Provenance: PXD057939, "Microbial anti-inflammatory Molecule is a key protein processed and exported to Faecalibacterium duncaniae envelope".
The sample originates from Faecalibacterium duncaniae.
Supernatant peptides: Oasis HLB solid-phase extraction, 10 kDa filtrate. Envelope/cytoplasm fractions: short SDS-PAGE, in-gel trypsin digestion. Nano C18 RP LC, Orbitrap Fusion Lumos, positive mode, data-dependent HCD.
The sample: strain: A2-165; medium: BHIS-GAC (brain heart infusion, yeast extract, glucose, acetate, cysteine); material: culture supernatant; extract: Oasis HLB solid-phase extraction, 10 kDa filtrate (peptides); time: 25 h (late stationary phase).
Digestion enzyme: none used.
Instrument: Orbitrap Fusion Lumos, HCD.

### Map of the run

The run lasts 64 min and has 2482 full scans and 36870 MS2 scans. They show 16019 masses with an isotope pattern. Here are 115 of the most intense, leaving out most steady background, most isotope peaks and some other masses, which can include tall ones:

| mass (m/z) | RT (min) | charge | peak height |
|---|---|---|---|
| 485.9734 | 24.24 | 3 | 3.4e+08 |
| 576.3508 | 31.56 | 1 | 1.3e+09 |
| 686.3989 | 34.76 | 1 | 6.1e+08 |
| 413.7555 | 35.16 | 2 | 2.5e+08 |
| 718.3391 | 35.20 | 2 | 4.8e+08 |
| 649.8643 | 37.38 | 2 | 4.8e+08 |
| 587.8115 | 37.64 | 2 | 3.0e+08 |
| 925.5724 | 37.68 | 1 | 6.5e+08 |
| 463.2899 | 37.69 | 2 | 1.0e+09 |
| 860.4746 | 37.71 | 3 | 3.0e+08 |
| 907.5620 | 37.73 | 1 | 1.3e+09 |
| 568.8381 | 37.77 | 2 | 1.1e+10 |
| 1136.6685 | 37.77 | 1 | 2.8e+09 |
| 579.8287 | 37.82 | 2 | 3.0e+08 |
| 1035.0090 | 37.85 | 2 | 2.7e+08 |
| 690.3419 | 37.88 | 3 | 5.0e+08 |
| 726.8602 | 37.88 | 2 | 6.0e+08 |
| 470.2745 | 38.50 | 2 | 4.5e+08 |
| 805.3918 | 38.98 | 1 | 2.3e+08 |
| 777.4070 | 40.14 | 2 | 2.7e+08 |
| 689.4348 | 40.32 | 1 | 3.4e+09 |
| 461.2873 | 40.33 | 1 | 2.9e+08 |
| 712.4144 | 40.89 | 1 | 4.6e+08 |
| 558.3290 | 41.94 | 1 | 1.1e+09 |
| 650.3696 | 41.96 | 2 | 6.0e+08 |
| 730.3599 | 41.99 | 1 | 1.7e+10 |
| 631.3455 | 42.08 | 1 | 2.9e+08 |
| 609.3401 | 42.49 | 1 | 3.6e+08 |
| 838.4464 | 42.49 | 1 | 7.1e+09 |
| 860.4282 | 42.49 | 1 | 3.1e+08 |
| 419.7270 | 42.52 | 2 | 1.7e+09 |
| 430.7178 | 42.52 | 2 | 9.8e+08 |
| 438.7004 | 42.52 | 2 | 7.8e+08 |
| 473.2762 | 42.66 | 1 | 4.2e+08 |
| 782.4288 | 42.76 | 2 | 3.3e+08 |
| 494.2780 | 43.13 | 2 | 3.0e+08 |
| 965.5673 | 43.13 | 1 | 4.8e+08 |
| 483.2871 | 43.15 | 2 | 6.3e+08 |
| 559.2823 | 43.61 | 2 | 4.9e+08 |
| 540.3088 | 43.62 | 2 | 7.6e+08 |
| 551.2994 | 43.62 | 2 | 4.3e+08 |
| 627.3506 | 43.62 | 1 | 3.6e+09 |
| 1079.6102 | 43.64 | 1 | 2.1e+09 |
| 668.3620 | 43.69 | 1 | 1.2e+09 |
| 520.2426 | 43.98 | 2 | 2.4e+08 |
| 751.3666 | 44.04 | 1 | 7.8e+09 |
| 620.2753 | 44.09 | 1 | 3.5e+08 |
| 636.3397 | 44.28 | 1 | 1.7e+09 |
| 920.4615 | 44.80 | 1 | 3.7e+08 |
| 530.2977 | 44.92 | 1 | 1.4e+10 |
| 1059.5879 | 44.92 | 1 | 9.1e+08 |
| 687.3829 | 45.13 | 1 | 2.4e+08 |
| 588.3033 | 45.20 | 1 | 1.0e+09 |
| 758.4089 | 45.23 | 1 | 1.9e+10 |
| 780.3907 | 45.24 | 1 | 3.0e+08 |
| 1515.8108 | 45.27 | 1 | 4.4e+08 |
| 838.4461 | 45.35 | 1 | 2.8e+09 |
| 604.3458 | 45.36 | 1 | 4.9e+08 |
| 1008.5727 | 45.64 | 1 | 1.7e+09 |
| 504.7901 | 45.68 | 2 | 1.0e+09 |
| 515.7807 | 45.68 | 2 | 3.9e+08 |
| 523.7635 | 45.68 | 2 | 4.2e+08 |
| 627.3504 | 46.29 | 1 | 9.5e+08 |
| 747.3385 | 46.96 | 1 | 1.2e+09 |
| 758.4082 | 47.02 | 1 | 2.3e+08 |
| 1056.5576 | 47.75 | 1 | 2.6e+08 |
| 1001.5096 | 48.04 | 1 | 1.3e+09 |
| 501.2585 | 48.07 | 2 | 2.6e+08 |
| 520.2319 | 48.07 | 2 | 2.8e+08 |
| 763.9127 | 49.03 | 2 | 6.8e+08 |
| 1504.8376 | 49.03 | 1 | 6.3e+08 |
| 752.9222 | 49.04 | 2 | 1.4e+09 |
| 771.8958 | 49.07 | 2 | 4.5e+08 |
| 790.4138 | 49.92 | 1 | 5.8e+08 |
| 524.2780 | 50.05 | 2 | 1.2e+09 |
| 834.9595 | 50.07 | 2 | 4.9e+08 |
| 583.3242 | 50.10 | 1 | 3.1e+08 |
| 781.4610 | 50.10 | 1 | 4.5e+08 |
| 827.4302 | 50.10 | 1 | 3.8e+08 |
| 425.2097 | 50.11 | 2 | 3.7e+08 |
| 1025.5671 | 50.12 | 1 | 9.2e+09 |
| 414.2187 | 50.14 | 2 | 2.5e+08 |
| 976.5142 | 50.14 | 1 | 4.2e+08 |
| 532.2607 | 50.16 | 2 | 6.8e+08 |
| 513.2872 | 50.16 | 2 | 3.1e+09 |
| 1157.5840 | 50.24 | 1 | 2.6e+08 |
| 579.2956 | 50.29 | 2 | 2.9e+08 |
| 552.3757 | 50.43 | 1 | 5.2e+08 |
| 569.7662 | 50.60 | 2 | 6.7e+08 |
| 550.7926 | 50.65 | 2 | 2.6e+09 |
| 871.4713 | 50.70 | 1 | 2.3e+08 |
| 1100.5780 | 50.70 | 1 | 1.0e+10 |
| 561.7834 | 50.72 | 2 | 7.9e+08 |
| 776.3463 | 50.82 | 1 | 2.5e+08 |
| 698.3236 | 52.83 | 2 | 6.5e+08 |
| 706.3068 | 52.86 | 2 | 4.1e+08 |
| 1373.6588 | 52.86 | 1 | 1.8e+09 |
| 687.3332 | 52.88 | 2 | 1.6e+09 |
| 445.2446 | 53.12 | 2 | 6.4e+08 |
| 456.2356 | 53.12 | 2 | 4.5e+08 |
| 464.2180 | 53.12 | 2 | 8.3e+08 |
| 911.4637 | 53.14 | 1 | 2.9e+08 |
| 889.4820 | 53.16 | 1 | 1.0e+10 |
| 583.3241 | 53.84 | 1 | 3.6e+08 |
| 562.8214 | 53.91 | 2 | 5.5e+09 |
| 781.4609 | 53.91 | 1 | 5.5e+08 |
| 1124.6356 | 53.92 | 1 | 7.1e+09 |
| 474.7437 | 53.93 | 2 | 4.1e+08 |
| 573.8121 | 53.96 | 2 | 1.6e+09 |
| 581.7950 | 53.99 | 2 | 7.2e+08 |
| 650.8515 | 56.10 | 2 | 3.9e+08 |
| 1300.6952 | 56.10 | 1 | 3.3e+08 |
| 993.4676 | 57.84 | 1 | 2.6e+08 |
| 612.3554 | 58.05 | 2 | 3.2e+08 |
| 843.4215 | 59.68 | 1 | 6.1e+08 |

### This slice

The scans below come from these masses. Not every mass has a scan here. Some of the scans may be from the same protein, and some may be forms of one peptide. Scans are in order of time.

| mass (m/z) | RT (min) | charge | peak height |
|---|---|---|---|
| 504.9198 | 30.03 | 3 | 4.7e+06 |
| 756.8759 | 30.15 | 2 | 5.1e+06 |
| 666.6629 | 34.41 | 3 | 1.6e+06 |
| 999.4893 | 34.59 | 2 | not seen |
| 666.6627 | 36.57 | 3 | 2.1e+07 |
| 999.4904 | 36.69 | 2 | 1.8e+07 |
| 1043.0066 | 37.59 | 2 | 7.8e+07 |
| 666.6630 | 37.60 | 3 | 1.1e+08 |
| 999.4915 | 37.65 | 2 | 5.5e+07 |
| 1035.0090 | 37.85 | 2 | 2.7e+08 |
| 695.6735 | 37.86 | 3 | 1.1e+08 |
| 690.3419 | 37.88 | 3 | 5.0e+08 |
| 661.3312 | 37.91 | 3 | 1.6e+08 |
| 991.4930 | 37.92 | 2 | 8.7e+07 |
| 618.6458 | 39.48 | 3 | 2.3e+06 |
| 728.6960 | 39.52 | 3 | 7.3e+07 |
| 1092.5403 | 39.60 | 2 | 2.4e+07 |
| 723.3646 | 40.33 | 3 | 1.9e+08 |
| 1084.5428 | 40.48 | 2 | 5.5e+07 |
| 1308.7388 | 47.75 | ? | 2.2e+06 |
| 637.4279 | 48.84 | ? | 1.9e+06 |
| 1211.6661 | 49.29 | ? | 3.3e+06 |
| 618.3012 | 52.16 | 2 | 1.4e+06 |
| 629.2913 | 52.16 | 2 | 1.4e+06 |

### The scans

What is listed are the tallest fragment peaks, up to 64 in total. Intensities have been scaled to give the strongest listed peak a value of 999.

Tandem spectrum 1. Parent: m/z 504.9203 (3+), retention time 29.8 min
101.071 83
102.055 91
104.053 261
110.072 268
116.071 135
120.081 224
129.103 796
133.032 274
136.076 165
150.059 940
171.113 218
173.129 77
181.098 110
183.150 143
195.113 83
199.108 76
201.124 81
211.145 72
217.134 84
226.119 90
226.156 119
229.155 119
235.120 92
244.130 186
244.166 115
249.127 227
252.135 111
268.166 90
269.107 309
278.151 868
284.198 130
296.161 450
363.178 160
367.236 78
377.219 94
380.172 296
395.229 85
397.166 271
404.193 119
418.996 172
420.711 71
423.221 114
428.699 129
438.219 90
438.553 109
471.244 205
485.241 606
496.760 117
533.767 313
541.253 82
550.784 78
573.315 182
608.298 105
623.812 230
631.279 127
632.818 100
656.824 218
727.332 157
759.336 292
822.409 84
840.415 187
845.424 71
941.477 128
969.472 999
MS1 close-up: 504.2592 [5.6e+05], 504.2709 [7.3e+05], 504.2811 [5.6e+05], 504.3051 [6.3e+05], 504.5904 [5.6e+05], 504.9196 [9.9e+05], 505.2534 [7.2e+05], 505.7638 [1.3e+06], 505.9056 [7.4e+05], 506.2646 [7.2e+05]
Ranking:
1. MHQPHQPLPPTVM: very strong
Fragment matches:
mz,ion
969.472,b8
150.059,y1
278.151,internal PPT-H2O
485.241,b8^2
296.161,internal PPT
533.767,b9^2
269.107,b2
380.172,b6^2
759.336,b6
397.166,b3
110.072,imm. H
104.053,imm. M
623.812,b11-H2O^2
249.127,y2
171.113,internal PT-CO
573.315,internal PHQPL
363.178,internal HQP
183.150,internal PL-CO
428.699,b7^2
941.477,a8
631.279,b5
181.098,internal PT-H2O
632.818,b11^2
235.120,internal PH
226.119,internal QP
395.229,internal PPTV
195.113,internal PP
101.071,imm. Q
201.124,internal TV
173.129,internal TV-CO
199.108,internal PT
211.145,internal PL

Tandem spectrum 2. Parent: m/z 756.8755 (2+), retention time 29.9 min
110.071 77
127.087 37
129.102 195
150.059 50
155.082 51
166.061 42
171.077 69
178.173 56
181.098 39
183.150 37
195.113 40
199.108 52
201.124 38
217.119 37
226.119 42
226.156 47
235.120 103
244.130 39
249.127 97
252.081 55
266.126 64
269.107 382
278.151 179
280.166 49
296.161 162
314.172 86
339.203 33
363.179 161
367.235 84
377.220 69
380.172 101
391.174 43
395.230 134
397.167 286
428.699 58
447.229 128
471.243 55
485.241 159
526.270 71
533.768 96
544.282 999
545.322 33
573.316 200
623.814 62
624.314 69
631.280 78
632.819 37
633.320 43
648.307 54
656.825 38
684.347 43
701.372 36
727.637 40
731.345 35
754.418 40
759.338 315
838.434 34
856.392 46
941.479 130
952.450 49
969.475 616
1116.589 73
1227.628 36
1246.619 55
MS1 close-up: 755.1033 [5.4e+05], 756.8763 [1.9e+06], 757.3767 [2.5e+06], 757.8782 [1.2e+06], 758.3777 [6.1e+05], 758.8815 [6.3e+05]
The same neutral mass as scan 1, at another charge and at about the same time. Shared peaks include scan 1's b6^2, b7^2, b8, b8^2, b9^2, b11^2, y1 and y2.
Ranking:
1. MHQPHQPLPPTVM: very strong
Fragment matches:
mz,ion
544.282,y5
969.475,b8
269.107,b2
759.338,b6
397.167,b3
573.316,internal PHQPL
278.151,internal PPT-H2O
296.161,internal PPT
363.179,internal HQP
485.241,b8^2
395.230,internal PPTV
941.479,a8
447.229,y4
235.120,internal PH
380.172,b6^2
249.127,y2
533.768,b9^2
631.280,b5
110.071,imm. H
1116.589,y10
526.270,y5-H2O
624.314,b11-H2O^2 M+1
266.126,internal HQ
623.814,b11-H2O^2
428.699,b7^2
1246.619,b11-H2O
199.108,internal PT
150.059,y1
952.450,b8-NH3
856.392,b7
633.320,b11^2 M+1
226.119,internal QP
754.418,y7
195.113,internal PP
181.098,internal PT-H2O
201.124,internal TV
632.819,b11^2
1227.628,y11-NH3
731.345,a6
339.203,internal QPL

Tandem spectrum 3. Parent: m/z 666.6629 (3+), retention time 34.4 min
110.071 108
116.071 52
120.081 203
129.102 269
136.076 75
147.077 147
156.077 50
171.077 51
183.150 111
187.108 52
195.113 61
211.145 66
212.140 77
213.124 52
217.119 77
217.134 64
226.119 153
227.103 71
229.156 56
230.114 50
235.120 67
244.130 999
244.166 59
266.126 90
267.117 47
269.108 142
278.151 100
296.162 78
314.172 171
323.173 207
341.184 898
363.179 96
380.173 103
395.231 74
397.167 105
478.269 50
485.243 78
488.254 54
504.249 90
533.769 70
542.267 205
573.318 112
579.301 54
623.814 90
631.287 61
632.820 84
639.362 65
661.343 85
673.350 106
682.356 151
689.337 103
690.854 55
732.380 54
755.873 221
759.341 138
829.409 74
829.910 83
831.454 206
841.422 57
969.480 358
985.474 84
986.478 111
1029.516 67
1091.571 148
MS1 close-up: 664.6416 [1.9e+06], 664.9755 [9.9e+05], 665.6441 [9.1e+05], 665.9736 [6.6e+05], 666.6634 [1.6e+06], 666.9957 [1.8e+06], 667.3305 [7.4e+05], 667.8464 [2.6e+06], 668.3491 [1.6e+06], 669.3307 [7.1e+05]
Relative to scan 1, this peptide measures about 485.23 Da heavier. Shared peaks include scan 1's b3, b5, b6, b6^2, b8, b8^2, b9^2 and b11^2.
Ranking:
1. MHQPHQPLPPTVM(ox)FPPQ: very strong
Fragment matches:
mz,ion
244.130,y2
341.184,y3
969.480,b8
755.873,b13^2
323.173,y3-H2O
542.267,internal PPTVM(ox)
120.081,imm. F
226.119,y2-H2O
682.356,b12^2
147.077,y1
269.108,b2
759.341,b6
573.318,internal PHQPL
183.150,internal PL-CO
110.071,imm. H
673.350,b12-H2O^2
397.167,b3
689.337,internal PPTVM(ox)F
380.173,b6^2
278.151,internal PPT-H2O
363.179,internal HQP
266.126,internal HQ
623.814,b11-H2O^2
632.820,b11^2
829.910,b14^2 M+1
485.243,b8^2
296.162,internal PPT
395.231,internal PPTV
829.409,b14^2
227.103,y2-NH3
533.769,b9^2
235.120,internal PH
1029.516,y9
211.145,internal PL
195.113,internal PP
631.287,b5
488.254,y4

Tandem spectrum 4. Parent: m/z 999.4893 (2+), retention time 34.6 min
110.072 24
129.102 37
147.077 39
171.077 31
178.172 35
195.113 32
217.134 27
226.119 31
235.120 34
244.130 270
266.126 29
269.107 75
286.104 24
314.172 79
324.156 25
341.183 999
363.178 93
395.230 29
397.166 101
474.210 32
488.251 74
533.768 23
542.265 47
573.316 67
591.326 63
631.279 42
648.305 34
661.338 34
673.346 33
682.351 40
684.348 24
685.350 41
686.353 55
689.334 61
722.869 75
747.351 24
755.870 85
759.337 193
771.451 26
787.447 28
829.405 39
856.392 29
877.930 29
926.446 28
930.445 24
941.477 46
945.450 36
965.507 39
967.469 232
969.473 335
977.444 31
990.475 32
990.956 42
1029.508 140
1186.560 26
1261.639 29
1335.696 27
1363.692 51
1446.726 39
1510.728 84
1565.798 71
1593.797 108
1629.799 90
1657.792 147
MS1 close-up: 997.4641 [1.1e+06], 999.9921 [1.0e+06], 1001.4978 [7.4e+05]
Same neutral mass as scan 3, at another charge and at about the same time. The peaks in common include scan 3's b12^2, b13^2, b14^2, y1, y2, y3, y4 and y9.
Ranking:
1. MHQPHQPLPPTVM(ox)FPPQ: very strong
Fragment matches:
mz,ion
341.183,y3
969.473,b8
244.130,y2
759.337,b6
1657.792,b14
1029.508,y9
1593.797,b14-CH4SO
397.166,b3
363.178,internal HQP
1629.799,a14
755.870,b13^2
1510.728,b13
269.107,b2
488.251,y4
573.316,internal PHQPL
689.334,internal PPTVM(ox)F
1363.692,b12
542.265,internal PPTVM(ox)
941.477,a8
631.279,b5
682.351,b12^2
1446.726,b13-CH4SO
829.405,b14^2
147.077,y1
965.507,y9-CH4SO
235.120,internal PH
673.346,b12-H2O^2
195.113,internal PP
226.119,y2-H2O
877.930,b15^2
856.392,b7
395.230,internal PPTV
266.126,internal HQ
1335.696,a12
324.156,y3-NH3
110.072,imm. H
747.351,b13-NH3^2
533.768,b9^2

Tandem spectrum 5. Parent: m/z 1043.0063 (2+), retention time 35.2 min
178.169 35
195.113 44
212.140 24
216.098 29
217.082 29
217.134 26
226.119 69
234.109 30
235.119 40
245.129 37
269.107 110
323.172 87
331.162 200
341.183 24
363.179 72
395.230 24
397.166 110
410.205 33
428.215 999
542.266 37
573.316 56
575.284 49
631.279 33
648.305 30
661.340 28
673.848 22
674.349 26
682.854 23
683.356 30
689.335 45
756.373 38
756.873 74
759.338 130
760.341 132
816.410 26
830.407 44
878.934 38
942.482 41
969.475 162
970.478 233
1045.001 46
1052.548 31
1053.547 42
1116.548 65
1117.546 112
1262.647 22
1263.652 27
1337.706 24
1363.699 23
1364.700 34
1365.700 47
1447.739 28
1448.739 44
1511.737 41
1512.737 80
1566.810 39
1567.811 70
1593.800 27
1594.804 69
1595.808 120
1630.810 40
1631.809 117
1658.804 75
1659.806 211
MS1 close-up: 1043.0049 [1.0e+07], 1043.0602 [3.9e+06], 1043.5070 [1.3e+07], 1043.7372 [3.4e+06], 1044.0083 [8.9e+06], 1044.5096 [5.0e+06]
Against scan 3, the neutral mass is about 87.03 Da heavier. The peaks in common include that scan's b2, b3, b5, b6 and b8. Shifted by that mass: scan 3's y1 to 234.109 (y2 here), y2 to 331.162 (y3 here), y3 to 428.215 (y4 here), y4 to 575.284 (y5 here), y9 to 1116.548 (y10 here).
Ranking:
1. MHQPHQPLPPTVM(ox)FPPQS: very strong
Fragment matches:
mz,ion
428.215,y4
331.162,y3
969.475,b8
759.338,b6
269.107,b2
397.166,b3
323.172,internal PPQ
363.179,internal HQP
226.119,internal QP
1116.548,y10
573.316,internal PHQPL
575.284,y5
1365.700,b12 M+2
689.335,internal PPTVM(ox)F
195.113,internal PP
235.119,internal PH
542.266,internal PPTVM(ox)
245.129,internal FP
1364.700,b12 M+1
631.279,b5
410.205,y4-H2O
1052.548,y10-CH4SO
234.109,y2
217.082,y2-NH3
216.098,y2-H2O
1593.800,b14-CH4SO
217.134,internal FP-CO
395.230,internal PPTV
1363.699,b12

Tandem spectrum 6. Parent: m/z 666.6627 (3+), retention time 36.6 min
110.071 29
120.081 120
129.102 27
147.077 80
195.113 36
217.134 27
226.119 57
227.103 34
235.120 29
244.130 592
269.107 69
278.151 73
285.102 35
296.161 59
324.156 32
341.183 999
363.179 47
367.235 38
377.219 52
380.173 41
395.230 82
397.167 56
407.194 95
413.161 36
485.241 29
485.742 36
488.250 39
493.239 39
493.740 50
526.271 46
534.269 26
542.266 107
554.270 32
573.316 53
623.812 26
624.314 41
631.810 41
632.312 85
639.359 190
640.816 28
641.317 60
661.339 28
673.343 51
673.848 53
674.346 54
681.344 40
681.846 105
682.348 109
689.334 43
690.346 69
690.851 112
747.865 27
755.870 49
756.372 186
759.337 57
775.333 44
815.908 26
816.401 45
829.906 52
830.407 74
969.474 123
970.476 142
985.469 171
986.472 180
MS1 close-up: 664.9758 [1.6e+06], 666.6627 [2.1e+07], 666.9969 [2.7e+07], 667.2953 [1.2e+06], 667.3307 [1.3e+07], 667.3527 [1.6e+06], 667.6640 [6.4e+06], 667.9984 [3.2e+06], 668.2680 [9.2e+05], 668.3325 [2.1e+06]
Same precursor as scan 3, but 2 min later. Shared peaks include scan 3's b8, b8^2, b12^2, b13^2, y1, y2, y3 and y4.
Ranking:
1. MHQPHQPLPPTVM(ox)FPPQ: moderate
2. M(ox)HQPHQPLPPTVMFPPQ: very weak
These differ only in where the modification sits.
Fragment matches (first sequence):
mz,ion
341.183,y3
244.130,y2
970.476,b8 M+1
969.474,b8
120.081,imm. F
682.348,b12^2
542.266,internal PPTVM(ox)
395.230,internal PPTV
147.077,y1
278.151,internal PPT-H2O
269.107,b2
296.161,internal PPT
226.119,y2-H2O
759.337,b6
397.167,b3
674.346,b12-H2O^2 M+2
673.848,b12-H2O^2 M+1
573.316,internal PHQPL
673.343,b12-H2O^2
755.870,b13^2
363.179,internal HQP
689.334,internal PPTVM(ox)F
380.173,b6^2
488.250,y4
195.113,internal PP
485.742,b8^2 M+1
227.103,y2-NH3
324.156,y3-NH3
110.071,imm. H
235.120,internal PH
485.241,b8^2
623.812,b11-H2O^2

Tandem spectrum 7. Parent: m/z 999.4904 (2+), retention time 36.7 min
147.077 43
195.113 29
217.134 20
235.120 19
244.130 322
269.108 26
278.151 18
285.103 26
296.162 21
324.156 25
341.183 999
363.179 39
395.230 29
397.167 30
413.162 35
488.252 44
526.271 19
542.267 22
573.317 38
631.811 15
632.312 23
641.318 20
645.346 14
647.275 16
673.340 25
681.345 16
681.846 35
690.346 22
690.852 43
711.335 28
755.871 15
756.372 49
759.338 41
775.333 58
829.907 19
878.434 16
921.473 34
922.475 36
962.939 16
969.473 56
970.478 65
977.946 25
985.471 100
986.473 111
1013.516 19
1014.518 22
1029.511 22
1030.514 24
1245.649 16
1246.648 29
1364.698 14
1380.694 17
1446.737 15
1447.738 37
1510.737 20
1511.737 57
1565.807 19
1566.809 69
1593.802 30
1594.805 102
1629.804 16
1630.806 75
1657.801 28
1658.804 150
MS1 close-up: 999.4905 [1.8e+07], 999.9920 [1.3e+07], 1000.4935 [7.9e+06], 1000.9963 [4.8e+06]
Same neutral mass as scan 3, in a different charge state, but 2 min later. A modification may sit on another residue here, which would move the fragments between the two sites. Shared peaks include that scan's b13^2, y1, y2, y3 and y4.
Ranking:
1. M(ox)HQPHQPLPPTVMFPPQ: very strong
Fragment matches:
mz,ion
341.183,y3
244.130,y2
986.473,b8 M+1
985.471,b8
775.333,b6
488.252,y4
147.077,y1
363.179,internal HQP
573.317,internal PHQPL
922.475,b8-CH4SO M+1
413.162,b3
921.473,b8-CH4SO
1593.802,b14-CH4SO
195.113,internal PP
395.230,internal PPTV
1657.801,b14
711.335,b6-CH4SO
285.103,b2
673.340,internal PPTVMF
324.156,y3-NH3
1014.518,y9 M+1
690.346,b12^2
296.162,internal PPT
1510.737,b13
526.271,internal PPTVM
1013.516,y9
235.120,internal PH
278.151,internal PPT-H2O
681.345,b12-H2O^2
1629.804,a14
647.275,b5
755.871,b13^2
1446.737,b13-CH4SO
631.811,b11-H2O^2

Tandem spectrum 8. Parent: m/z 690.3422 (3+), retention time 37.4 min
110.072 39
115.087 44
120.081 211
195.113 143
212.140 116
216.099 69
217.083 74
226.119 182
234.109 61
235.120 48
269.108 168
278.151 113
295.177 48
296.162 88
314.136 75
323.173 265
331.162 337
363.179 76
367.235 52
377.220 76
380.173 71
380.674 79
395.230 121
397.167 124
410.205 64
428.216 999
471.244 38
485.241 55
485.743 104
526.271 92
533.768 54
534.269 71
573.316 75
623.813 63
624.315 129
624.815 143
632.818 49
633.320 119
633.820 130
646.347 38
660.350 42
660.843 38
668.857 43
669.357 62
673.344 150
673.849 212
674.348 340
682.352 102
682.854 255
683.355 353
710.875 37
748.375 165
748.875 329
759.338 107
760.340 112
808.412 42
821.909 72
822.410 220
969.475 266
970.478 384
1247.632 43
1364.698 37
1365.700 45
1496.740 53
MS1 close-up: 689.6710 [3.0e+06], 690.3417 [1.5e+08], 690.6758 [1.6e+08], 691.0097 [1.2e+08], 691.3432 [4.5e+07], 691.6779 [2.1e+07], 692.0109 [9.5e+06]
Against scan 5, this peptide measures about 15.99 Da lighter. Shared peaks include that scan's b2, b3, b6, b8, y2, y3 and y4.
Ranking:
1. MHQPHQPLPPTVMFPPQS: very strong
Fragment matches:
mz,ion
428.216,y4
674.348,b12-H2O^2 M+2
331.162,y3
969.475,b8
323.173,internal PPQ
673.849,b12-H2O^2 M+1
120.081,imm. F
226.119,internal QP
269.108,b2
673.344,b12-H2O^2
195.113,internal PP
397.167,b3
395.230,internal PPTV
278.151,internal PPT-H2O
759.338,b6
682.352,b12^2
526.271,internal PPTVM
296.162,internal PPT
363.179,internal HQP
573.316,internal PHQPL
314.136,y3-NH3
217.083,y2-NH3
534.269,b9^2 M+1
380.173,b6^2
216.099,y2-H2O
410.205,y4-H2O
623.813,b11-H2O^2
234.109,y2
485.241,b8^2
533.768,b9^2
632.818,b11^2
235.120,internal PH
110.072,imm. H

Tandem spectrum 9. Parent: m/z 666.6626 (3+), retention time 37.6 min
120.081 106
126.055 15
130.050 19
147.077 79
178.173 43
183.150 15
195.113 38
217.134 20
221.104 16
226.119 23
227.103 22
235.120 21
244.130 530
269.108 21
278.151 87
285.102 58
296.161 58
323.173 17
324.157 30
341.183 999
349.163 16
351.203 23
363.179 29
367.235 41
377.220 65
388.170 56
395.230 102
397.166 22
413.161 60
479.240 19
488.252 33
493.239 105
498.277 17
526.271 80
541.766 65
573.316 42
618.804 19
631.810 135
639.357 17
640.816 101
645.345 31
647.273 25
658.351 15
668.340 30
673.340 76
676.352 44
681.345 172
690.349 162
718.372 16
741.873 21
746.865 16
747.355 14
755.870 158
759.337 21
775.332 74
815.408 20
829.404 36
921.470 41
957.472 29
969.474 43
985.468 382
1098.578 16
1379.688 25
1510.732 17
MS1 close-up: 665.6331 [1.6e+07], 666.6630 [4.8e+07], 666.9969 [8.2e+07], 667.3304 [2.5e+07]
The same neutral mass as scan 7, at another charge. The peaks in common include scan 7's b8, b12^2, b13, b13^2, y1, y2, y3 and y4.
Ranking:
1. M(ox)HQPHQPLPPTVMFPPQ: very strong
Fragment matches:
mz,ion
341.183,y3
244.130,y2
985.468,b8
681.345,b12-H2O^2
690.349,b12^2
755.870,b13^2
631.810,b11-H2O^2
120.081,imm. F
493.239,b8^2
395.230,internal PPTV
640.816,b11^2
278.151,internal PPT-H2O
526.271,internal PPTVM
147.077,y1
673.340,internal PPTVMF
775.332,b6
541.766,b9^2
413.161,b3
296.161,internal PPT
285.102,b2
388.170,b6^2
573.316,internal PHQPL
921.470,b8-CH4SO
195.113,internal PP
829.404,b14^2
488.252,y4
324.157,y3-NH3
957.472,a8
363.179,internal HQP
647.273,b5
1379.688,b12
226.119,y2-H2O
227.103,y2-NH3
235.120,internal PH
130.050,y1-NH3
1510.732,b13
323.173,y3-H2O
349.163,b3-CH4SO
746.865,b13-H2O^2
221.104,b2-CH4SO
747.355,b13-NH3^2

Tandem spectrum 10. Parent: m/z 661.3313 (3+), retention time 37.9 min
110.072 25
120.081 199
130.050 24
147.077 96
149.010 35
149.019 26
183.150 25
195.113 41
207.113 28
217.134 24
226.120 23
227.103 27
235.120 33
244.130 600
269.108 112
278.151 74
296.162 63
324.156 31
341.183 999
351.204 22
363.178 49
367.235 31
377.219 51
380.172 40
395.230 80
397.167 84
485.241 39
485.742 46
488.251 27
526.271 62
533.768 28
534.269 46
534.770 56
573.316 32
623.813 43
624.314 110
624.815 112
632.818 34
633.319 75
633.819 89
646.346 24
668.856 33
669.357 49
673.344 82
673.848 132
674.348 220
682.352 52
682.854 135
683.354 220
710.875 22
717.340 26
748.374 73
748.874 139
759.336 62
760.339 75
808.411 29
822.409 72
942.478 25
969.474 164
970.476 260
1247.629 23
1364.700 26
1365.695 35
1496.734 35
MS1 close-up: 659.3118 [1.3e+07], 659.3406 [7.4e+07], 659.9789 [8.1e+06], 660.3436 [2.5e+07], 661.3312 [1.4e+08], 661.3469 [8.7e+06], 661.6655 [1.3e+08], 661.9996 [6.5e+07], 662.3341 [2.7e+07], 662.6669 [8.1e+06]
Against scan 4, the neutral mass is about 15.99 Da lighter. Shared peaks include that scan's b6, b8, b9^2, b12^2, y1, y2, y3 and y4.
Ranking:
1. MHQPHQPLPPTVMFPPQ: very strong
Fragment matches:
mz,ion
341.183,y3
244.130,y2
120.081,imm. F
969.474,b8
673.848,b12-H2O^2 M+1
269.108,b2
147.077,y1
397.167,b3
673.344,b12-H2O^2
395.230,internal PPTV
278.151,internal PPT-H2O
296.162,internal PPT
759.336,b6
526.271,internal PPTVM
682.352,b12^2
363.178,internal HQP
485.742,b8^2 M+1
623.813,b11-H2O^2
195.113,internal PP
380.172,b6^2
485.241,b8^2
632.818,b11^2
235.120,internal PH
573.316,internal PHQPL
324.156,y3-NH3
533.768,b9^2
488.251,y4
227.103,y2-NH3
110.072,imm. H
130.050,y1-NH3
226.120,y2-H2O

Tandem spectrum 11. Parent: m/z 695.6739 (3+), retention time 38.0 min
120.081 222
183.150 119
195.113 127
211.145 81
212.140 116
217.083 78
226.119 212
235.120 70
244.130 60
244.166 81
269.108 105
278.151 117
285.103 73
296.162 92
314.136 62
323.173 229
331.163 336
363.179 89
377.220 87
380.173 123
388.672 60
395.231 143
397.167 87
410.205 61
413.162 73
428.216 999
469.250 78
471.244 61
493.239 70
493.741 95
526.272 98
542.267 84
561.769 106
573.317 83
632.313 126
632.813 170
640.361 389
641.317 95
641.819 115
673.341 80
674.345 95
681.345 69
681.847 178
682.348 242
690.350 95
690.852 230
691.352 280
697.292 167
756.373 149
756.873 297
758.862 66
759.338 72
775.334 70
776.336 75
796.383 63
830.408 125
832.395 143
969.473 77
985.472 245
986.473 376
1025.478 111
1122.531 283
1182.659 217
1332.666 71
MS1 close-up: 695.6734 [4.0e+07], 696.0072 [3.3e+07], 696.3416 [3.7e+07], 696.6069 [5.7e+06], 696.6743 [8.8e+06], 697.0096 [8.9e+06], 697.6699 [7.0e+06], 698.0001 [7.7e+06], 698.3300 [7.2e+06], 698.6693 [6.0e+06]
Same neutral mass as scan 5, in a different charge state, but 3 min later. Recurring here: scan 5's b2, b3, b6, b8, y3 and y4.
Ranking:
1. MHQPHQPLPPTVM(ox)FPPQS: weak
2. M(ox)HQPHQPLPPTVMFPPQS: very weak
These differ only in where the modification sits.
Fragment matches (first sequence):
mz,ion
428.216,y4
331.163,y3
682.348,b12^2
323.173,internal PPQ
120.081,imm. F
632.813,b11^2
395.231,internal PPTV
380.173,b6^2
278.151,internal PPT-H2O
269.108,b2
674.345,p-CH4SO^3
296.162,internal PPT
363.179,internal HQP
397.167,b3
542.267,internal PPTVM(ox)
573.317,internal PHQPL
217.083,y2-NH3
969.473,b8
759.338,b6
314.136,y3-NH3
410.205,y4-H2O

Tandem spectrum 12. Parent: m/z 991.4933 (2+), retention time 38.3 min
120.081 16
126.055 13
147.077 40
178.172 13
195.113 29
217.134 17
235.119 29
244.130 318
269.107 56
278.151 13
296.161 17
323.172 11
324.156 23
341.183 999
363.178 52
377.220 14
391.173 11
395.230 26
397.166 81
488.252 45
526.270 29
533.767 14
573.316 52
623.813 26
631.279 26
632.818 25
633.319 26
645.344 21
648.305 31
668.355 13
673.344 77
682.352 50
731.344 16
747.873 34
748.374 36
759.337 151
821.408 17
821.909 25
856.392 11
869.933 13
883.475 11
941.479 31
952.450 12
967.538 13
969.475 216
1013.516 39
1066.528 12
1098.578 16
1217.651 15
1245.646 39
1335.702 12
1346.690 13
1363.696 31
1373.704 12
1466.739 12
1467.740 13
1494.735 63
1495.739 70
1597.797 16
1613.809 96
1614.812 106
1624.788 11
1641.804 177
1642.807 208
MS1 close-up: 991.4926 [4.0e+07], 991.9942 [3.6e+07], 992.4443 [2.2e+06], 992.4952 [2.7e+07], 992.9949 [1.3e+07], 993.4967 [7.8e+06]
Same neutral mass as scan 10, in a different charge state and at about the same time. Recurring here: scan 10's b8, b9^2, b11^2, b12^2, y1, y2, y3 and y4.
Ranking:
1. MHQPHQPLPPTVMFPPQ: very strong
Fragment matches:
mz,ion
341.183,y3
244.130,y2
969.475,b8
1642.807,b14 M+1
1641.804,b14
759.337,b6
1614.812,a14 M+1
1613.809,a14
397.166,b3
673.344,b12-H2O^2
1495.739,b13 M+1
1494.735,b13
269.107,b2
363.178,internal HQP
573.316,internal PHQPL
682.352,b12^2
488.252,y4
147.077,y1
1013.516,y9
748.374,b13^2 M+1
747.873,b13^2
1363.696,b12
941.479,a8
235.119,internal PH
526.270,internal PPTVM
195.113,internal PP
623.813,b11-H2O^2
631.279,b5
395.230,internal PPTV
633.319,b11^2 M+1
632.818,b11^2
821.909,b14^2 M+1
324.156,y3-NH3
296.161,internal PPT
821.408,b14^2
120.081,imm. F
731.344,a6
533.767,b9^2
278.151,internal PPT-H2O
1467.740,a13 M+1
869.933,b15^2
952.450,b8-NH3
1066.528,b9
1466.739,a13
1335.702,a12
1624.788,b14-NH3
323.172,y3-H2O
856.392,b7

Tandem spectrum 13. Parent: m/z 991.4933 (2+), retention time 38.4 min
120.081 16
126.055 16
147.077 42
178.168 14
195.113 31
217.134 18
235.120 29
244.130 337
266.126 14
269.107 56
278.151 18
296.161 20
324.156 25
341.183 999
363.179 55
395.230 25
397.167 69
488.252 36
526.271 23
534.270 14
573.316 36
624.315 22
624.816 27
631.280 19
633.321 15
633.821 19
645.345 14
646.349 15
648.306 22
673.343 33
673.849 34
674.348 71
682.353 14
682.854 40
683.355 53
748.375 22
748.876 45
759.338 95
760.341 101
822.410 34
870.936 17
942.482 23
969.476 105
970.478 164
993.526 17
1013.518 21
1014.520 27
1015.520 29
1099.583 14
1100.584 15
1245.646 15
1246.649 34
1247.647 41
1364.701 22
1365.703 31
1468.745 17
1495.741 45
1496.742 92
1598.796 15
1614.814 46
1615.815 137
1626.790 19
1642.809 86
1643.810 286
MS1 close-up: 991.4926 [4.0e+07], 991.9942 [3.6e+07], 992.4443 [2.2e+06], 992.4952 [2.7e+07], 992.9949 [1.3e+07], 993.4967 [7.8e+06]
The same precursor as scan 12 and at about the same time. Shared peaks include scan 12's b6, b8, b12^2, y1, y2, y3, y4 and y9.
Ranking:
1. MHQPHQPLPPTVMFPPQ: very strong
Fragment matches:
mz,ion
341.183,y3
244.130,y2
969.476,b8
759.338,b6
397.167,b3
269.107,b2
363.179,internal HQP
147.077,y1
573.316,internal PHQPL
488.252,y4
673.849,b12-H2O^2 M+1
673.343,b12-H2O^2
195.113,internal PP
235.120,internal PH
1015.520,y9 M+2
1014.520,y9 M+1
395.230,internal PPTV
324.156,y3-NH3
526.271,internal PPTVM
1013.518,y9
296.161,internal PPT
631.280,b5
278.151,internal PPT-H2O
120.081,imm. F
682.353,b12^2
266.126,internal HQ

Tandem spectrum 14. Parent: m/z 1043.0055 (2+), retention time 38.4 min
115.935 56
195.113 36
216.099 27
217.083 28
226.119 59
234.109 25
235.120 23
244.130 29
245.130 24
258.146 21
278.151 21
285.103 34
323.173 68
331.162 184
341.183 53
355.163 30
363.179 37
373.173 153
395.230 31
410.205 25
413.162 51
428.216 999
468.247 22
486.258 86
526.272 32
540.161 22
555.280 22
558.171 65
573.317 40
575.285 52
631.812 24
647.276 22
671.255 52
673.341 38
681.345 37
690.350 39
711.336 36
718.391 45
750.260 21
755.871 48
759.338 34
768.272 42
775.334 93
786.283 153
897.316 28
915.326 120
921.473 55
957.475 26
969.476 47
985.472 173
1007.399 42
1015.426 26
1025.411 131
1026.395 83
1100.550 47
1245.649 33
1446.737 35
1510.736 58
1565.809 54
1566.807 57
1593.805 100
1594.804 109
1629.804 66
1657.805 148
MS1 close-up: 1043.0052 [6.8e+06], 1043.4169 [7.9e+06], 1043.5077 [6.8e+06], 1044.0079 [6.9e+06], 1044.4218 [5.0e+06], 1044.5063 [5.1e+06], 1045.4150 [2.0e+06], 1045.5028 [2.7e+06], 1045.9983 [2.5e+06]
The same precursor as scan 5, but 3 min later. A modification may sit on another residue here, which would move the fragments between the two sites. The peaks in common include scan 5's y2, y3, y4 and y5.
Ranking:
1. M(ox)HQPHQPLPPTVMFPPQS: very strong
Fragment matches:
mz,ion
428.216,y4
331.162,y3
985.472,b8
1657.805,b14
1594.804,b14-CH4SO M+1
1593.805,b14-CH4SO
775.334,b6
323.173,internal PPQ
1629.804,a14
226.119,internal QP
1510.736,b13
921.473,b8-CH4SO
575.285,y5
413.162,b3
755.871,b13^2
1100.550,y10
573.317,internal PHQPL
690.350,b12^2
673.341,internal PPTVMF
681.345,b12-H2O^2
363.179,internal HQP
195.113,internal PP
711.336,b6-CH4SO
1446.737,b13-CH4SO
285.103,b2
526.272,internal PPTVM
395.230,internal PPTV
217.083,y2-NH3
216.099,y2-H2O
957.475,a8
234.109,y2
410.205,y4-H2O
631.812,b11-H2O^2
245.130,internal FP
235.120,internal PH
647.276,b5

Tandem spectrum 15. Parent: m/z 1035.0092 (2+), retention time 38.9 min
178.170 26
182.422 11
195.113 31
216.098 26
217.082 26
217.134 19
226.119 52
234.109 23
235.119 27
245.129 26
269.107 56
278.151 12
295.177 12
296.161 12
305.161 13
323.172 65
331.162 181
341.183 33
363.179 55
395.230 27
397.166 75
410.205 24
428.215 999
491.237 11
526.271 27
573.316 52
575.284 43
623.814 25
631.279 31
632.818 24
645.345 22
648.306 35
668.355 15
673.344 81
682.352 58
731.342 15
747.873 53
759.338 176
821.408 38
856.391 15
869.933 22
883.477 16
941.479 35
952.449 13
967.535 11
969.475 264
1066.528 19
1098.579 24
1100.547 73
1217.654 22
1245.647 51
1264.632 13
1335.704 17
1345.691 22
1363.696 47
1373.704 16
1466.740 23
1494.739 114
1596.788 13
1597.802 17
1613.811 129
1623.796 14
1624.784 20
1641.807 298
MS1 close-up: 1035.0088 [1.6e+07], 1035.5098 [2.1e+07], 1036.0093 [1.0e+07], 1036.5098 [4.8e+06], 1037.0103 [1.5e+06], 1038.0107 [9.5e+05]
The same neutral mass as scan 8, at another charge. Shared peaks include scan 8's b3, b6, b8, b11^2, b12^2, y2, y3 and y4.
Ranking:
1. MHQPHQPLPPTVMFPPQS: very strong
Fragment matches:
mz,ion
428.215,y4
1641.807,b14
969.475,b8
331.162,y3
759.338,b6
1613.811,a14
1494.739,b13
673.344,b12-H2O^2
397.166,b3
1100.547,y10
323.172,internal PPQ
682.352,b12^2
269.107,b2
363.179,internal HQP
747.873,b13^2
226.119,internal QP
573.316,internal PHQPL
1363.696,b12
575.284,y5
821.408,b14^2
941.479,a8
195.113,internal PP
631.279,b5
395.230,internal PPTV
235.119,internal PH
526.271,internal PPTVM
245.129,internal FP
216.098,y2-H2O
217.082,y2-NH3
623.814,b11-H2O^2
410.205,y4-H2O
632.818,b11^2
234.109,y2
1466.740,a13
1345.691,b12-H2O
869.933,b15^2
1624.784,b14-NH3
217.134,internal FP-CO
1066.528,b9
1335.704,a12
731.342,a6
856.391,b7
1623.796,b14-H2O
952.449,b8-NH3
1264.632,b11
296.161,internal PPT
278.151,internal PPT-H2O
491.237,internal QPHQ

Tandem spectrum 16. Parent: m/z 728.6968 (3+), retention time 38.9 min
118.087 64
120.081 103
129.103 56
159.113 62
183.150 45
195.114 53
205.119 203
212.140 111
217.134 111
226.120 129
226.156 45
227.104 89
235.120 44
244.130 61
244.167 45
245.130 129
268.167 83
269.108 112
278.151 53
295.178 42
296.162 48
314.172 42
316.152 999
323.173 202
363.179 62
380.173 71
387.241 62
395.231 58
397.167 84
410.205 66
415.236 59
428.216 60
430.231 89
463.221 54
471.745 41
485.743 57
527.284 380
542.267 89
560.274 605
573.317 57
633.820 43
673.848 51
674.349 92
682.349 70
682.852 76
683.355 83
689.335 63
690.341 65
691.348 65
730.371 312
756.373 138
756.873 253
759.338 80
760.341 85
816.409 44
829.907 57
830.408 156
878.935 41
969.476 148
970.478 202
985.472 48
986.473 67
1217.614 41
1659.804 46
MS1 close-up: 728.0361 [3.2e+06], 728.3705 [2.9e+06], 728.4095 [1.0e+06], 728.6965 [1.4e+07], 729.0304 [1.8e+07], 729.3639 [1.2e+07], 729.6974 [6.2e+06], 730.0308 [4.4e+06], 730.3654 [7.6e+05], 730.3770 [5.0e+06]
Compared with scan 5, the neutral mass is about 99.07 Da heavier. Recurring here: that scan's b2, b3, b6 and b8. Moved by the same mass: that scan's y3 to 430.231 (y4 here), y4 to 527.284 (y5 here), y5 to 674.349 (y6 here).
Ranking:
1. MHQPHQPLPPTVM(ox)FPPQSV: very strong
Fragment matches:
mz,ion
316.152,y3-NH3
527.284,y5
205.119,y2
323.173,internal PPQ
969.476,b8
269.108,b2
120.081,imm. F
674.349,y6
430.231,y4
542.267,internal PPTVM(ox)
397.167,b3
683.355,b12^2 M+2
759.338,b6
682.852,b12^2 M+1
380.173,b6^2
682.349,b12^2
410.205,internal PPQS
118.087,y1
689.335,internal PPTVM(ox)F
363.179,internal HQP
395.231,internal PPTV
573.317,internal PHQPL
278.151,internal PPT-H2O
296.162,internal PPT

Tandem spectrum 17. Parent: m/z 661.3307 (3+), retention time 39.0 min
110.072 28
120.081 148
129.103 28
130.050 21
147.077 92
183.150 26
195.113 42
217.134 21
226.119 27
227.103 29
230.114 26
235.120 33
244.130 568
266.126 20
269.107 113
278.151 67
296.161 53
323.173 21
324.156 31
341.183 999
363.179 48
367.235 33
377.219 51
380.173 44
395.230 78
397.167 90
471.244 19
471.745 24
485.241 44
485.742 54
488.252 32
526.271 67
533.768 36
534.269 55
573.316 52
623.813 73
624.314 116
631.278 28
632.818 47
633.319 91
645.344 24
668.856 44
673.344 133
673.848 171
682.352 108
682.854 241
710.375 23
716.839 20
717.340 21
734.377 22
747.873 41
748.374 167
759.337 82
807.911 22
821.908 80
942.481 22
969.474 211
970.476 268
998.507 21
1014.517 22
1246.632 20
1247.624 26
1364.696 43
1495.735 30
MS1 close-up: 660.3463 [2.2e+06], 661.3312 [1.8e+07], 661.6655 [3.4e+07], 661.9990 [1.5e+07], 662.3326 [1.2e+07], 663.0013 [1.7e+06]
The same neutral mass as scan 12, at another charge. Recurring here: scan 12's b9^2, b11^2, b12^2, b13^2, y1, y2, y3 and y4.
Ranking:
1. MHQPHQPLPPTVMFPPQ: very strong
Fragment matches:
mz,ion
341.183,y3
244.130,y2
969.474,b8
673.848,b12-H2O^2 M+1
120.081,imm. F
673.344,b12-H2O^2
269.107,b2
682.352,b12^2
147.077,y1
397.167,b3
759.337,b6
395.230,internal PPTV
623.813,b11-H2O^2
526.271,internal PPTVM
278.151,internal PPT-H2O
485.742,b8^2 M+1
296.161,internal PPT
573.316,internal PHQPL
363.179,internal HQP
632.818,b11^2
485.241,b8^2
380.173,b6^2
195.113,internal PP
747.873,b13^2
533.768,b9^2
235.120,internal PH
488.252,y4
324.156,y3-NH3
227.103,y2-NH3
631.278,b5
110.072,imm. H
226.119,y2-H2O
323.173,y3-H2O
130.050,y1-NH3
266.126,internal HQ

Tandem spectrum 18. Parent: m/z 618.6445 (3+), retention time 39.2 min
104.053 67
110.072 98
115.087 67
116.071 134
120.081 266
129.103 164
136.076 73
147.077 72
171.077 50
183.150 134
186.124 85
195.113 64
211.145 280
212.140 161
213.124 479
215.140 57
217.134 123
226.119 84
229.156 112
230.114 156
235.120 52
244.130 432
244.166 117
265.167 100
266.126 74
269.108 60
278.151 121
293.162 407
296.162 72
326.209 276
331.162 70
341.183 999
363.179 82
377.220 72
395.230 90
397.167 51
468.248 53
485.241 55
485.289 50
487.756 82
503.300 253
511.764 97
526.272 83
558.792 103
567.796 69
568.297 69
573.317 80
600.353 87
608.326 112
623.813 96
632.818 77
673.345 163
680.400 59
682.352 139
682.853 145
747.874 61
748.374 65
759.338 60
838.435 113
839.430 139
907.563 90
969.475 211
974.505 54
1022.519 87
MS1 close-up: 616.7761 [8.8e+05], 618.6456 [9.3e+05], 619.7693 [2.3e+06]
Relative to scan 17, this peptide measures about 128.06 Da lighter. Recurring here: scan 17's b2, b3, b6, b8, b8^2, b11^2, b12^2 and b13^2. Shifted by that mass: that scan's y2 to 116.071 (y1 here), y3 to 213.124 (y2 here).
Ranking:
1. MHQPHQPLPPTVMFPP: very strong
Fragment matches:
mz,ion
213.124,y2
120.081,imm. F
969.475,b8
673.345,y6-H2O
682.853,b12^2 M+1
682.352,b12^2
116.071,y1
278.151,internal PPT-H2O
110.072,imm. H
623.813,b11-H2O^2
395.230,internal PPTV
526.272,internal PPTVM
363.179,internal HQP
573.317,internal PHQPL
632.818,b11^2
296.162,internal PPT
104.053,imm. M
748.374,b13^2 M+1
195.113,y2-H2O
747.874,b13^2
269.108,b2
759.338,b6
485.241,b8^2
397.167,b3

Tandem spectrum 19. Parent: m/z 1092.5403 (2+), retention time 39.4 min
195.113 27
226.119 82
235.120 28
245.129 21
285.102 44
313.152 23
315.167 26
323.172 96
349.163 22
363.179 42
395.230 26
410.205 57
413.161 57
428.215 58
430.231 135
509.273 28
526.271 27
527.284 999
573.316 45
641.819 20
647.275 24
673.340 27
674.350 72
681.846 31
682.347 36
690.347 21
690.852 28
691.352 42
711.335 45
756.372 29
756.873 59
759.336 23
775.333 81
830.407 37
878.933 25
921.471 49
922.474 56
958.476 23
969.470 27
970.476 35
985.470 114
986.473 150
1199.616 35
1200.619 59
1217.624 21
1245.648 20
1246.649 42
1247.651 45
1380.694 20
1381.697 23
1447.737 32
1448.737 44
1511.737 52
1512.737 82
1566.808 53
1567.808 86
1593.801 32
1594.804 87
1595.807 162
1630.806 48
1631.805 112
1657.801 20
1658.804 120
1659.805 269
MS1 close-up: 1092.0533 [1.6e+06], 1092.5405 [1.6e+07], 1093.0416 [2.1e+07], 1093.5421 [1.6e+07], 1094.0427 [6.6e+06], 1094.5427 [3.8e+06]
Same neutral mass as scan 16, in a different charge state and at about the same time. A modification may sit on another residue here, which would move the fragments between the two sites. Recurring here: scan 16's y4, y5 and y6.
Ranking:
1. M(ox)HQPHQPLPPTVMFPPQSV: very strong
Fragment matches:
mz,ion
527.284,y5
430.231,y4
985.470,b8
323.172,internal PPQ
775.333,b6
674.350,y6
413.161,b3
410.205,internal PPQS
922.474,b8-CH4SO M+1
921.471,b8-CH4SO
573.316,internal PHQPL
711.335,b6-CH4SO
285.102,b2
363.179,internal HQP
691.352,b12^2 M+2
1199.616,y11
1593.801,b14-CH4SO
690.852,b12^2 M+1
509.273,y5-H2O
526.271,internal PPTVM
673.340,internal PPTVMF
395.230,internal PPTV
315.167,y3-H2O
647.275,b5
313.152,internal PQS
349.163,b3-CH4SO
690.347,b12^2
1657.801,b14

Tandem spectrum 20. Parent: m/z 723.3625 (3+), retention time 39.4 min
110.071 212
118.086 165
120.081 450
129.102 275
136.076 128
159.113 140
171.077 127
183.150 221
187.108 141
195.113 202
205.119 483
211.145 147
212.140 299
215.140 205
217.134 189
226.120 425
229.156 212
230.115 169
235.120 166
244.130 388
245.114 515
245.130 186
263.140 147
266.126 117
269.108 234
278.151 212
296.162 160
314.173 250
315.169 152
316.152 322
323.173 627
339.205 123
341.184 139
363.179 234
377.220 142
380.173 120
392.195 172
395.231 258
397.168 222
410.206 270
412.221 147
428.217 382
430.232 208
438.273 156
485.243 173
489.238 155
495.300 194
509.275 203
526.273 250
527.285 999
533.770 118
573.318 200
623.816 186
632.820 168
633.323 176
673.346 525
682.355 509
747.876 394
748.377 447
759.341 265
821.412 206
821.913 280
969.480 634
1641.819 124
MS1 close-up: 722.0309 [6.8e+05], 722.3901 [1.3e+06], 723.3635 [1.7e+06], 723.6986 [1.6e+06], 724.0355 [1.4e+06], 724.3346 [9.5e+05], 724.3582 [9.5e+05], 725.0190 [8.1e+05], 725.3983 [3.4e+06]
Relative to scan 19, the neutral mass is about 16.00 Da lighter. The peaks in common include that scan's y4 and y5. Moved by the same mass, divided by the ion's charge: that scan's b2 to 269.108, b3 to 397.168, b6 to 759.341, b8 to 969.480, b12^2 to 682.355.
Ranking:
1. MHQPHQPLPPTVMFPPQSV: very strong
Fragment matches:
mz,ion
527.285,y5
969.480,b8
323.173,internal PPQ
673.346,b12-H2O^2
682.355,b12^2
205.119,y2
120.081,imm. F
748.377,b13^2 M+1
226.120,internal QP
747.876,b13^2
316.152,y3-NH3
821.913,b14^2 M+1
410.206,internal PPQS
759.341,b6
395.231,internal PPTV
526.273,internal PPTVM
363.179,internal HQP
269.108,b2
397.168,b3
183.150,internal PL-CO
278.151,internal PPT-H2O
110.071,imm. H
430.232,y4
821.412,b14^2
509.275,y5-H2O
195.113,internal PP
573.318,internal PHQPL
217.134,internal FP-CO
623.816,b11-H2O^2
245.130,internal FP
633.323,b11^2 M+1
485.243,b8^2
632.820,b11^2
235.120,internal PH
118.086,y1
296.162,internal PPT
315.169,y3-H2O
412.221,y4-H2O
211.145,internal PL
187.108,y2-H2O
1641.819,b14
339.205,internal QPL
380.173,b6^2
533.770,b9^2
266.126,internal HQ

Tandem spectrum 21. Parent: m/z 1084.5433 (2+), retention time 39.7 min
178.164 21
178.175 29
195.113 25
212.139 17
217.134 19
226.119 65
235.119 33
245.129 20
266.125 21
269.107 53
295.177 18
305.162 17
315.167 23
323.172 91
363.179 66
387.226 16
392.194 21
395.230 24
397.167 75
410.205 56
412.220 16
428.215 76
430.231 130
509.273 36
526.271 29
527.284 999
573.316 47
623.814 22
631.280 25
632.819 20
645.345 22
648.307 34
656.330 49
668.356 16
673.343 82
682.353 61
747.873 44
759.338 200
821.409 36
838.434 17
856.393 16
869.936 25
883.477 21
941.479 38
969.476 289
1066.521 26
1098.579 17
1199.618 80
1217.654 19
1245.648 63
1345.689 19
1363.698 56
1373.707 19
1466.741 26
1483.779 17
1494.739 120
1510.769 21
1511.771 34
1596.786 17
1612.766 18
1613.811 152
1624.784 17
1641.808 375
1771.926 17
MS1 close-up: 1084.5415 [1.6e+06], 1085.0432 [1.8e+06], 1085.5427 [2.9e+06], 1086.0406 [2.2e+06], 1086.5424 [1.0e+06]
The same neutral mass as scan 20, in a different charge state and at about the same time. The peaks in common include that scan's b8, b11^2, b12^2, b13^2, b14, b14^2, y4 and y5.
Ranking:
1. MHQPHQPLPPTVMFPPQSV: very strong
Fragment matches:
mz,ion
527.284,y5
1641.808,b14
969.476,b8
759.338,b6
1613.811,a14
430.231,y4
1494.739,b13
323.172,internal PPQ
673.343,b12-H2O^2
1199.618,y11
397.167,b3
363.179,internal HQP
226.119,internal QP
682.353,b12^2
410.205,internal PPQS
1363.698,b12
269.107,b2
573.316,internal PHQPL
747.873,b13^2
941.479,a8
821.409,b14^2
509.273,y5-H2O
235.119,internal PH
526.271,internal PPTVM
1066.521,b9
1466.741,a13
869.936,b15^2
631.280,b5
195.113,internal PP
395.230,internal PPTV
315.167,y3-H2O
623.814,b11-H2O^2
266.125,internal HQ
245.129,internal FP
632.819,b11^2
217.134,internal FP-CO
1345.689,b12-H2O
1771.926,y16
1624.784,b14-NH3
856.393,b7
412.220,y4-H2O

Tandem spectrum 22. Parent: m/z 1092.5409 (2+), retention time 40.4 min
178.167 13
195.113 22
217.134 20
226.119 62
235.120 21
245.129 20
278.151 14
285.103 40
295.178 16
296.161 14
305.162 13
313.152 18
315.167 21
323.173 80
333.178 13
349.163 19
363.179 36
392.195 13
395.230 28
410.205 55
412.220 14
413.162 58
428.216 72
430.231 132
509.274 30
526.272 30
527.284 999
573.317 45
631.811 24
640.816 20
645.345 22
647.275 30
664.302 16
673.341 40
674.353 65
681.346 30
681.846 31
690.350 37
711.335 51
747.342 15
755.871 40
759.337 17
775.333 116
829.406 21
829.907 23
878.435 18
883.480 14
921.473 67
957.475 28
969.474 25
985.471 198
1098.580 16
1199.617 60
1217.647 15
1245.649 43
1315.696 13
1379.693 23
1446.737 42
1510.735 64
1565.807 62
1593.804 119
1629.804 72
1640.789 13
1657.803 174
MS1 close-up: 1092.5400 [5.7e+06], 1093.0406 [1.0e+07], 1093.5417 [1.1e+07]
Same precursor as scan 19. The peaks in common include scan 19's b6, b8, b12^2, b14, y4, y5, y6 and y11.
Ranking:
1. M(ox)HQPHQPLPPTVMFPPQSV: very strong
Fragment matches:
mz,ion
527.284,y5
985.471,b8
1657.803,b14
430.231,y4
1593.804,b14-CH4SO
775.333,b6
323.173,internal PPQ
1629.804,a14
921.473,b8-CH4SO
674.353,y6
1510.735,b13
226.119,internal QP
1199.617,y11
413.162,b3
410.205,internal PPQS
711.335,b6-CH4SO
573.317,internal PHQPL
1446.737,b13-CH4SO
755.871,b13^2
673.341,internal PPTVMF
285.103,b2
690.350,b12^2
363.179,internal HQP
681.846,b12-H2O^2 M+1
681.346,b12-H2O^2
526.272,internal PPTVM
647.275,b5
509.274,y5-H2O
395.230,internal PPTV
957.475,a8
631.811,b11-H2O^2
829.907,b14^2 M+1
1379.693,b12
195.113,internal PP
235.120,internal PH
829.406,b14^2
315.167,y3-H2O
245.129,internal FP
640.816,b11^2
217.134,internal FP-CO
349.163,b3-CH4SO
313.152,internal PQS
747.342,a6
412.220,y4-H2O
278.151,internal PPT-H2O
296.161,internal PPT
1640.789,b14-NH3
1315.696,b12-CH4SO
333.178,y3

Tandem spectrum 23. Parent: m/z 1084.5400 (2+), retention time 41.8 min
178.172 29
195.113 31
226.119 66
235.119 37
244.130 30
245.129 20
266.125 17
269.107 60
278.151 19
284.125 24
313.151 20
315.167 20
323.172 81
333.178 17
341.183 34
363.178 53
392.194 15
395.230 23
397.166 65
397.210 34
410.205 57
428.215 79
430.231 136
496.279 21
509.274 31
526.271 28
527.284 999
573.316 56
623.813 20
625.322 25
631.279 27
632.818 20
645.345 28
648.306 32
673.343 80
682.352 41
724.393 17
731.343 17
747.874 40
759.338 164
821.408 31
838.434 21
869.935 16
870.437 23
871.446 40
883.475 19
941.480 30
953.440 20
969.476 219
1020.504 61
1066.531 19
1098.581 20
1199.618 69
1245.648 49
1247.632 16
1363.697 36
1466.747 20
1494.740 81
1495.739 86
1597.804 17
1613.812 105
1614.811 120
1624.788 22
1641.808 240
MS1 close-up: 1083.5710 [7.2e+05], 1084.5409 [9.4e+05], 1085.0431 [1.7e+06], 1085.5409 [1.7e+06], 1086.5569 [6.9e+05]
Same neutral mass as scan 20, at another charge, but 2 min later. Recurring here: that scan's b8, b11^2, b12^2, b13^2, b14, b14^2, y4 and y5.
Ranking:
1. MHQPHQPLPPTVMFPPQSV: very strong
Fragment matches:
mz,ion
527.284,y5
1641.808,b14
969.476,b8
759.338,b6
430.231,y4
1614.811,a14 M+1
1613.812,a14
1495.739,b13 M+1
323.172,internal PPQ
1494.740,b13
673.343,b12-H2O^2
1199.618,y11
226.119,internal QP
397.166,b3
269.107,b2
410.205,internal PPQS
573.316,internal PHQPL
363.178,internal HQP
682.352,b12^2
747.874,b13^2
235.119,internal PH
1363.697,b12
821.408,b14^2
509.274,y5-H2O
195.113,internal PP
941.480,a8
526.271,internal PPTVM
631.279,b5
870.437,b15^2 M+1
395.230,internal PPTV
1624.788,b14-NH3
245.129,internal FP
315.167,y3-H2O
623.813,b11-H2O^2
632.818,b11^2
313.151,internal PQS
1466.747,a13
1066.531,b9
333.178,y3
731.343,a6
266.125,internal HQ
869.935,b15^2

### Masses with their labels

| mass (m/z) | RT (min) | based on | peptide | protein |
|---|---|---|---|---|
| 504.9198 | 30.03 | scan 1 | MHQPHQPLPPTVM | CSN2 of Bos taurus, a contaminant |
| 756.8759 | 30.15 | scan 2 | MHQPHQPLPPTVM | CSN2 of Bos taurus, a contaminant |
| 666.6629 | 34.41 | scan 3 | MHQPHQPLPPTVM(ox)FPPQ | CSN2 of Bos taurus, a contaminant |
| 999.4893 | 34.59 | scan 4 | MHQPHQPLPPTVM(ox)FPPQ | CSN2 of Bos taurus, a contaminant |
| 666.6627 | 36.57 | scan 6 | MHQPHQPLPPTVM(ox)FPPQ (site uncertain) | CSN2 of Bos taurus, a contaminant |
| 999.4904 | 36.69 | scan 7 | M(ox)HQPHQPLPPTVMFPPQ | CSN2 of Bos taurus, a contaminant |
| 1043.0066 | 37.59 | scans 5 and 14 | MHQPHQPLPPTVM(ox)FPPQS | CSN2 of Bos taurus, a contaminant |
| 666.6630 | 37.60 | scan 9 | M(ox)HQPHQPLPPTVMFPPQ | CSN2 of Bos taurus, a contaminant |
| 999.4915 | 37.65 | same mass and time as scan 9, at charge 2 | M(ox)HQPHQPLPPTVMFPPQ | CSN2 of Bos taurus, a contaminant |
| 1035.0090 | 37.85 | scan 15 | MHQPHQPLPPTVMFPPQS | CSN2 of Bos taurus, a contaminant |
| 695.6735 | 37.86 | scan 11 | MHQPHQPLPPTVM(ox)FPPQS (site uncertain) | CSN2 of Bos taurus, a contaminant |
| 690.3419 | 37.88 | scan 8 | MHQPHQPLPPTVMFPPQS | CSN2 of Bos taurus, a contaminant |
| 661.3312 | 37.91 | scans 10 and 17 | MHQPHQPLPPTVMFPPQ | CSN2 of Bos taurus, a contaminant |
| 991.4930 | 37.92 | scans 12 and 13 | MHQPHQPLPPTVMFPPQ | CSN2 of Bos taurus, a contaminant |
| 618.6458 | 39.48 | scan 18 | MHQPHQPLPPTVMFPP | CSN2 of Bos taurus, a contaminant |
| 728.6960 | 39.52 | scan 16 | MHQPHQPLPPTVM(ox)FPPQSV | CSN2 of Bos taurus, a contaminant |
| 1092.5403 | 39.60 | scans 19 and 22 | M(ox)HQPHQPLPPTVMFPPQSV | CSN2 of Bos taurus, a contaminant |
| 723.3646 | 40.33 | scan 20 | MHQPHQPLPPTVMFPPQSV | CSN2 of Bos taurus, a contaminant |
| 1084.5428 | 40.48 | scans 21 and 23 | MHQPHQPLPPTVMFPPQSV | CSN2 of Bos taurus, a contaminant |
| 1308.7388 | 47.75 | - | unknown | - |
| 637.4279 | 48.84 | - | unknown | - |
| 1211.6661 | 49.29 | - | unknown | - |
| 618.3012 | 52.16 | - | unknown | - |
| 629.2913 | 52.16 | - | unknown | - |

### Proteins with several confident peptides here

- Scans 1, 2, 3, 4, 5, 6, 7, 8, 9, 10, 11, 12, 13, 14, 15, 16, 17, 18, 19, 20, 21, 22 and 23: 5 peptides of Beta-casein (CSN2, P02666, Bos taurus), a common contaminant. These scans cover residues 159-177 of its 224 residues.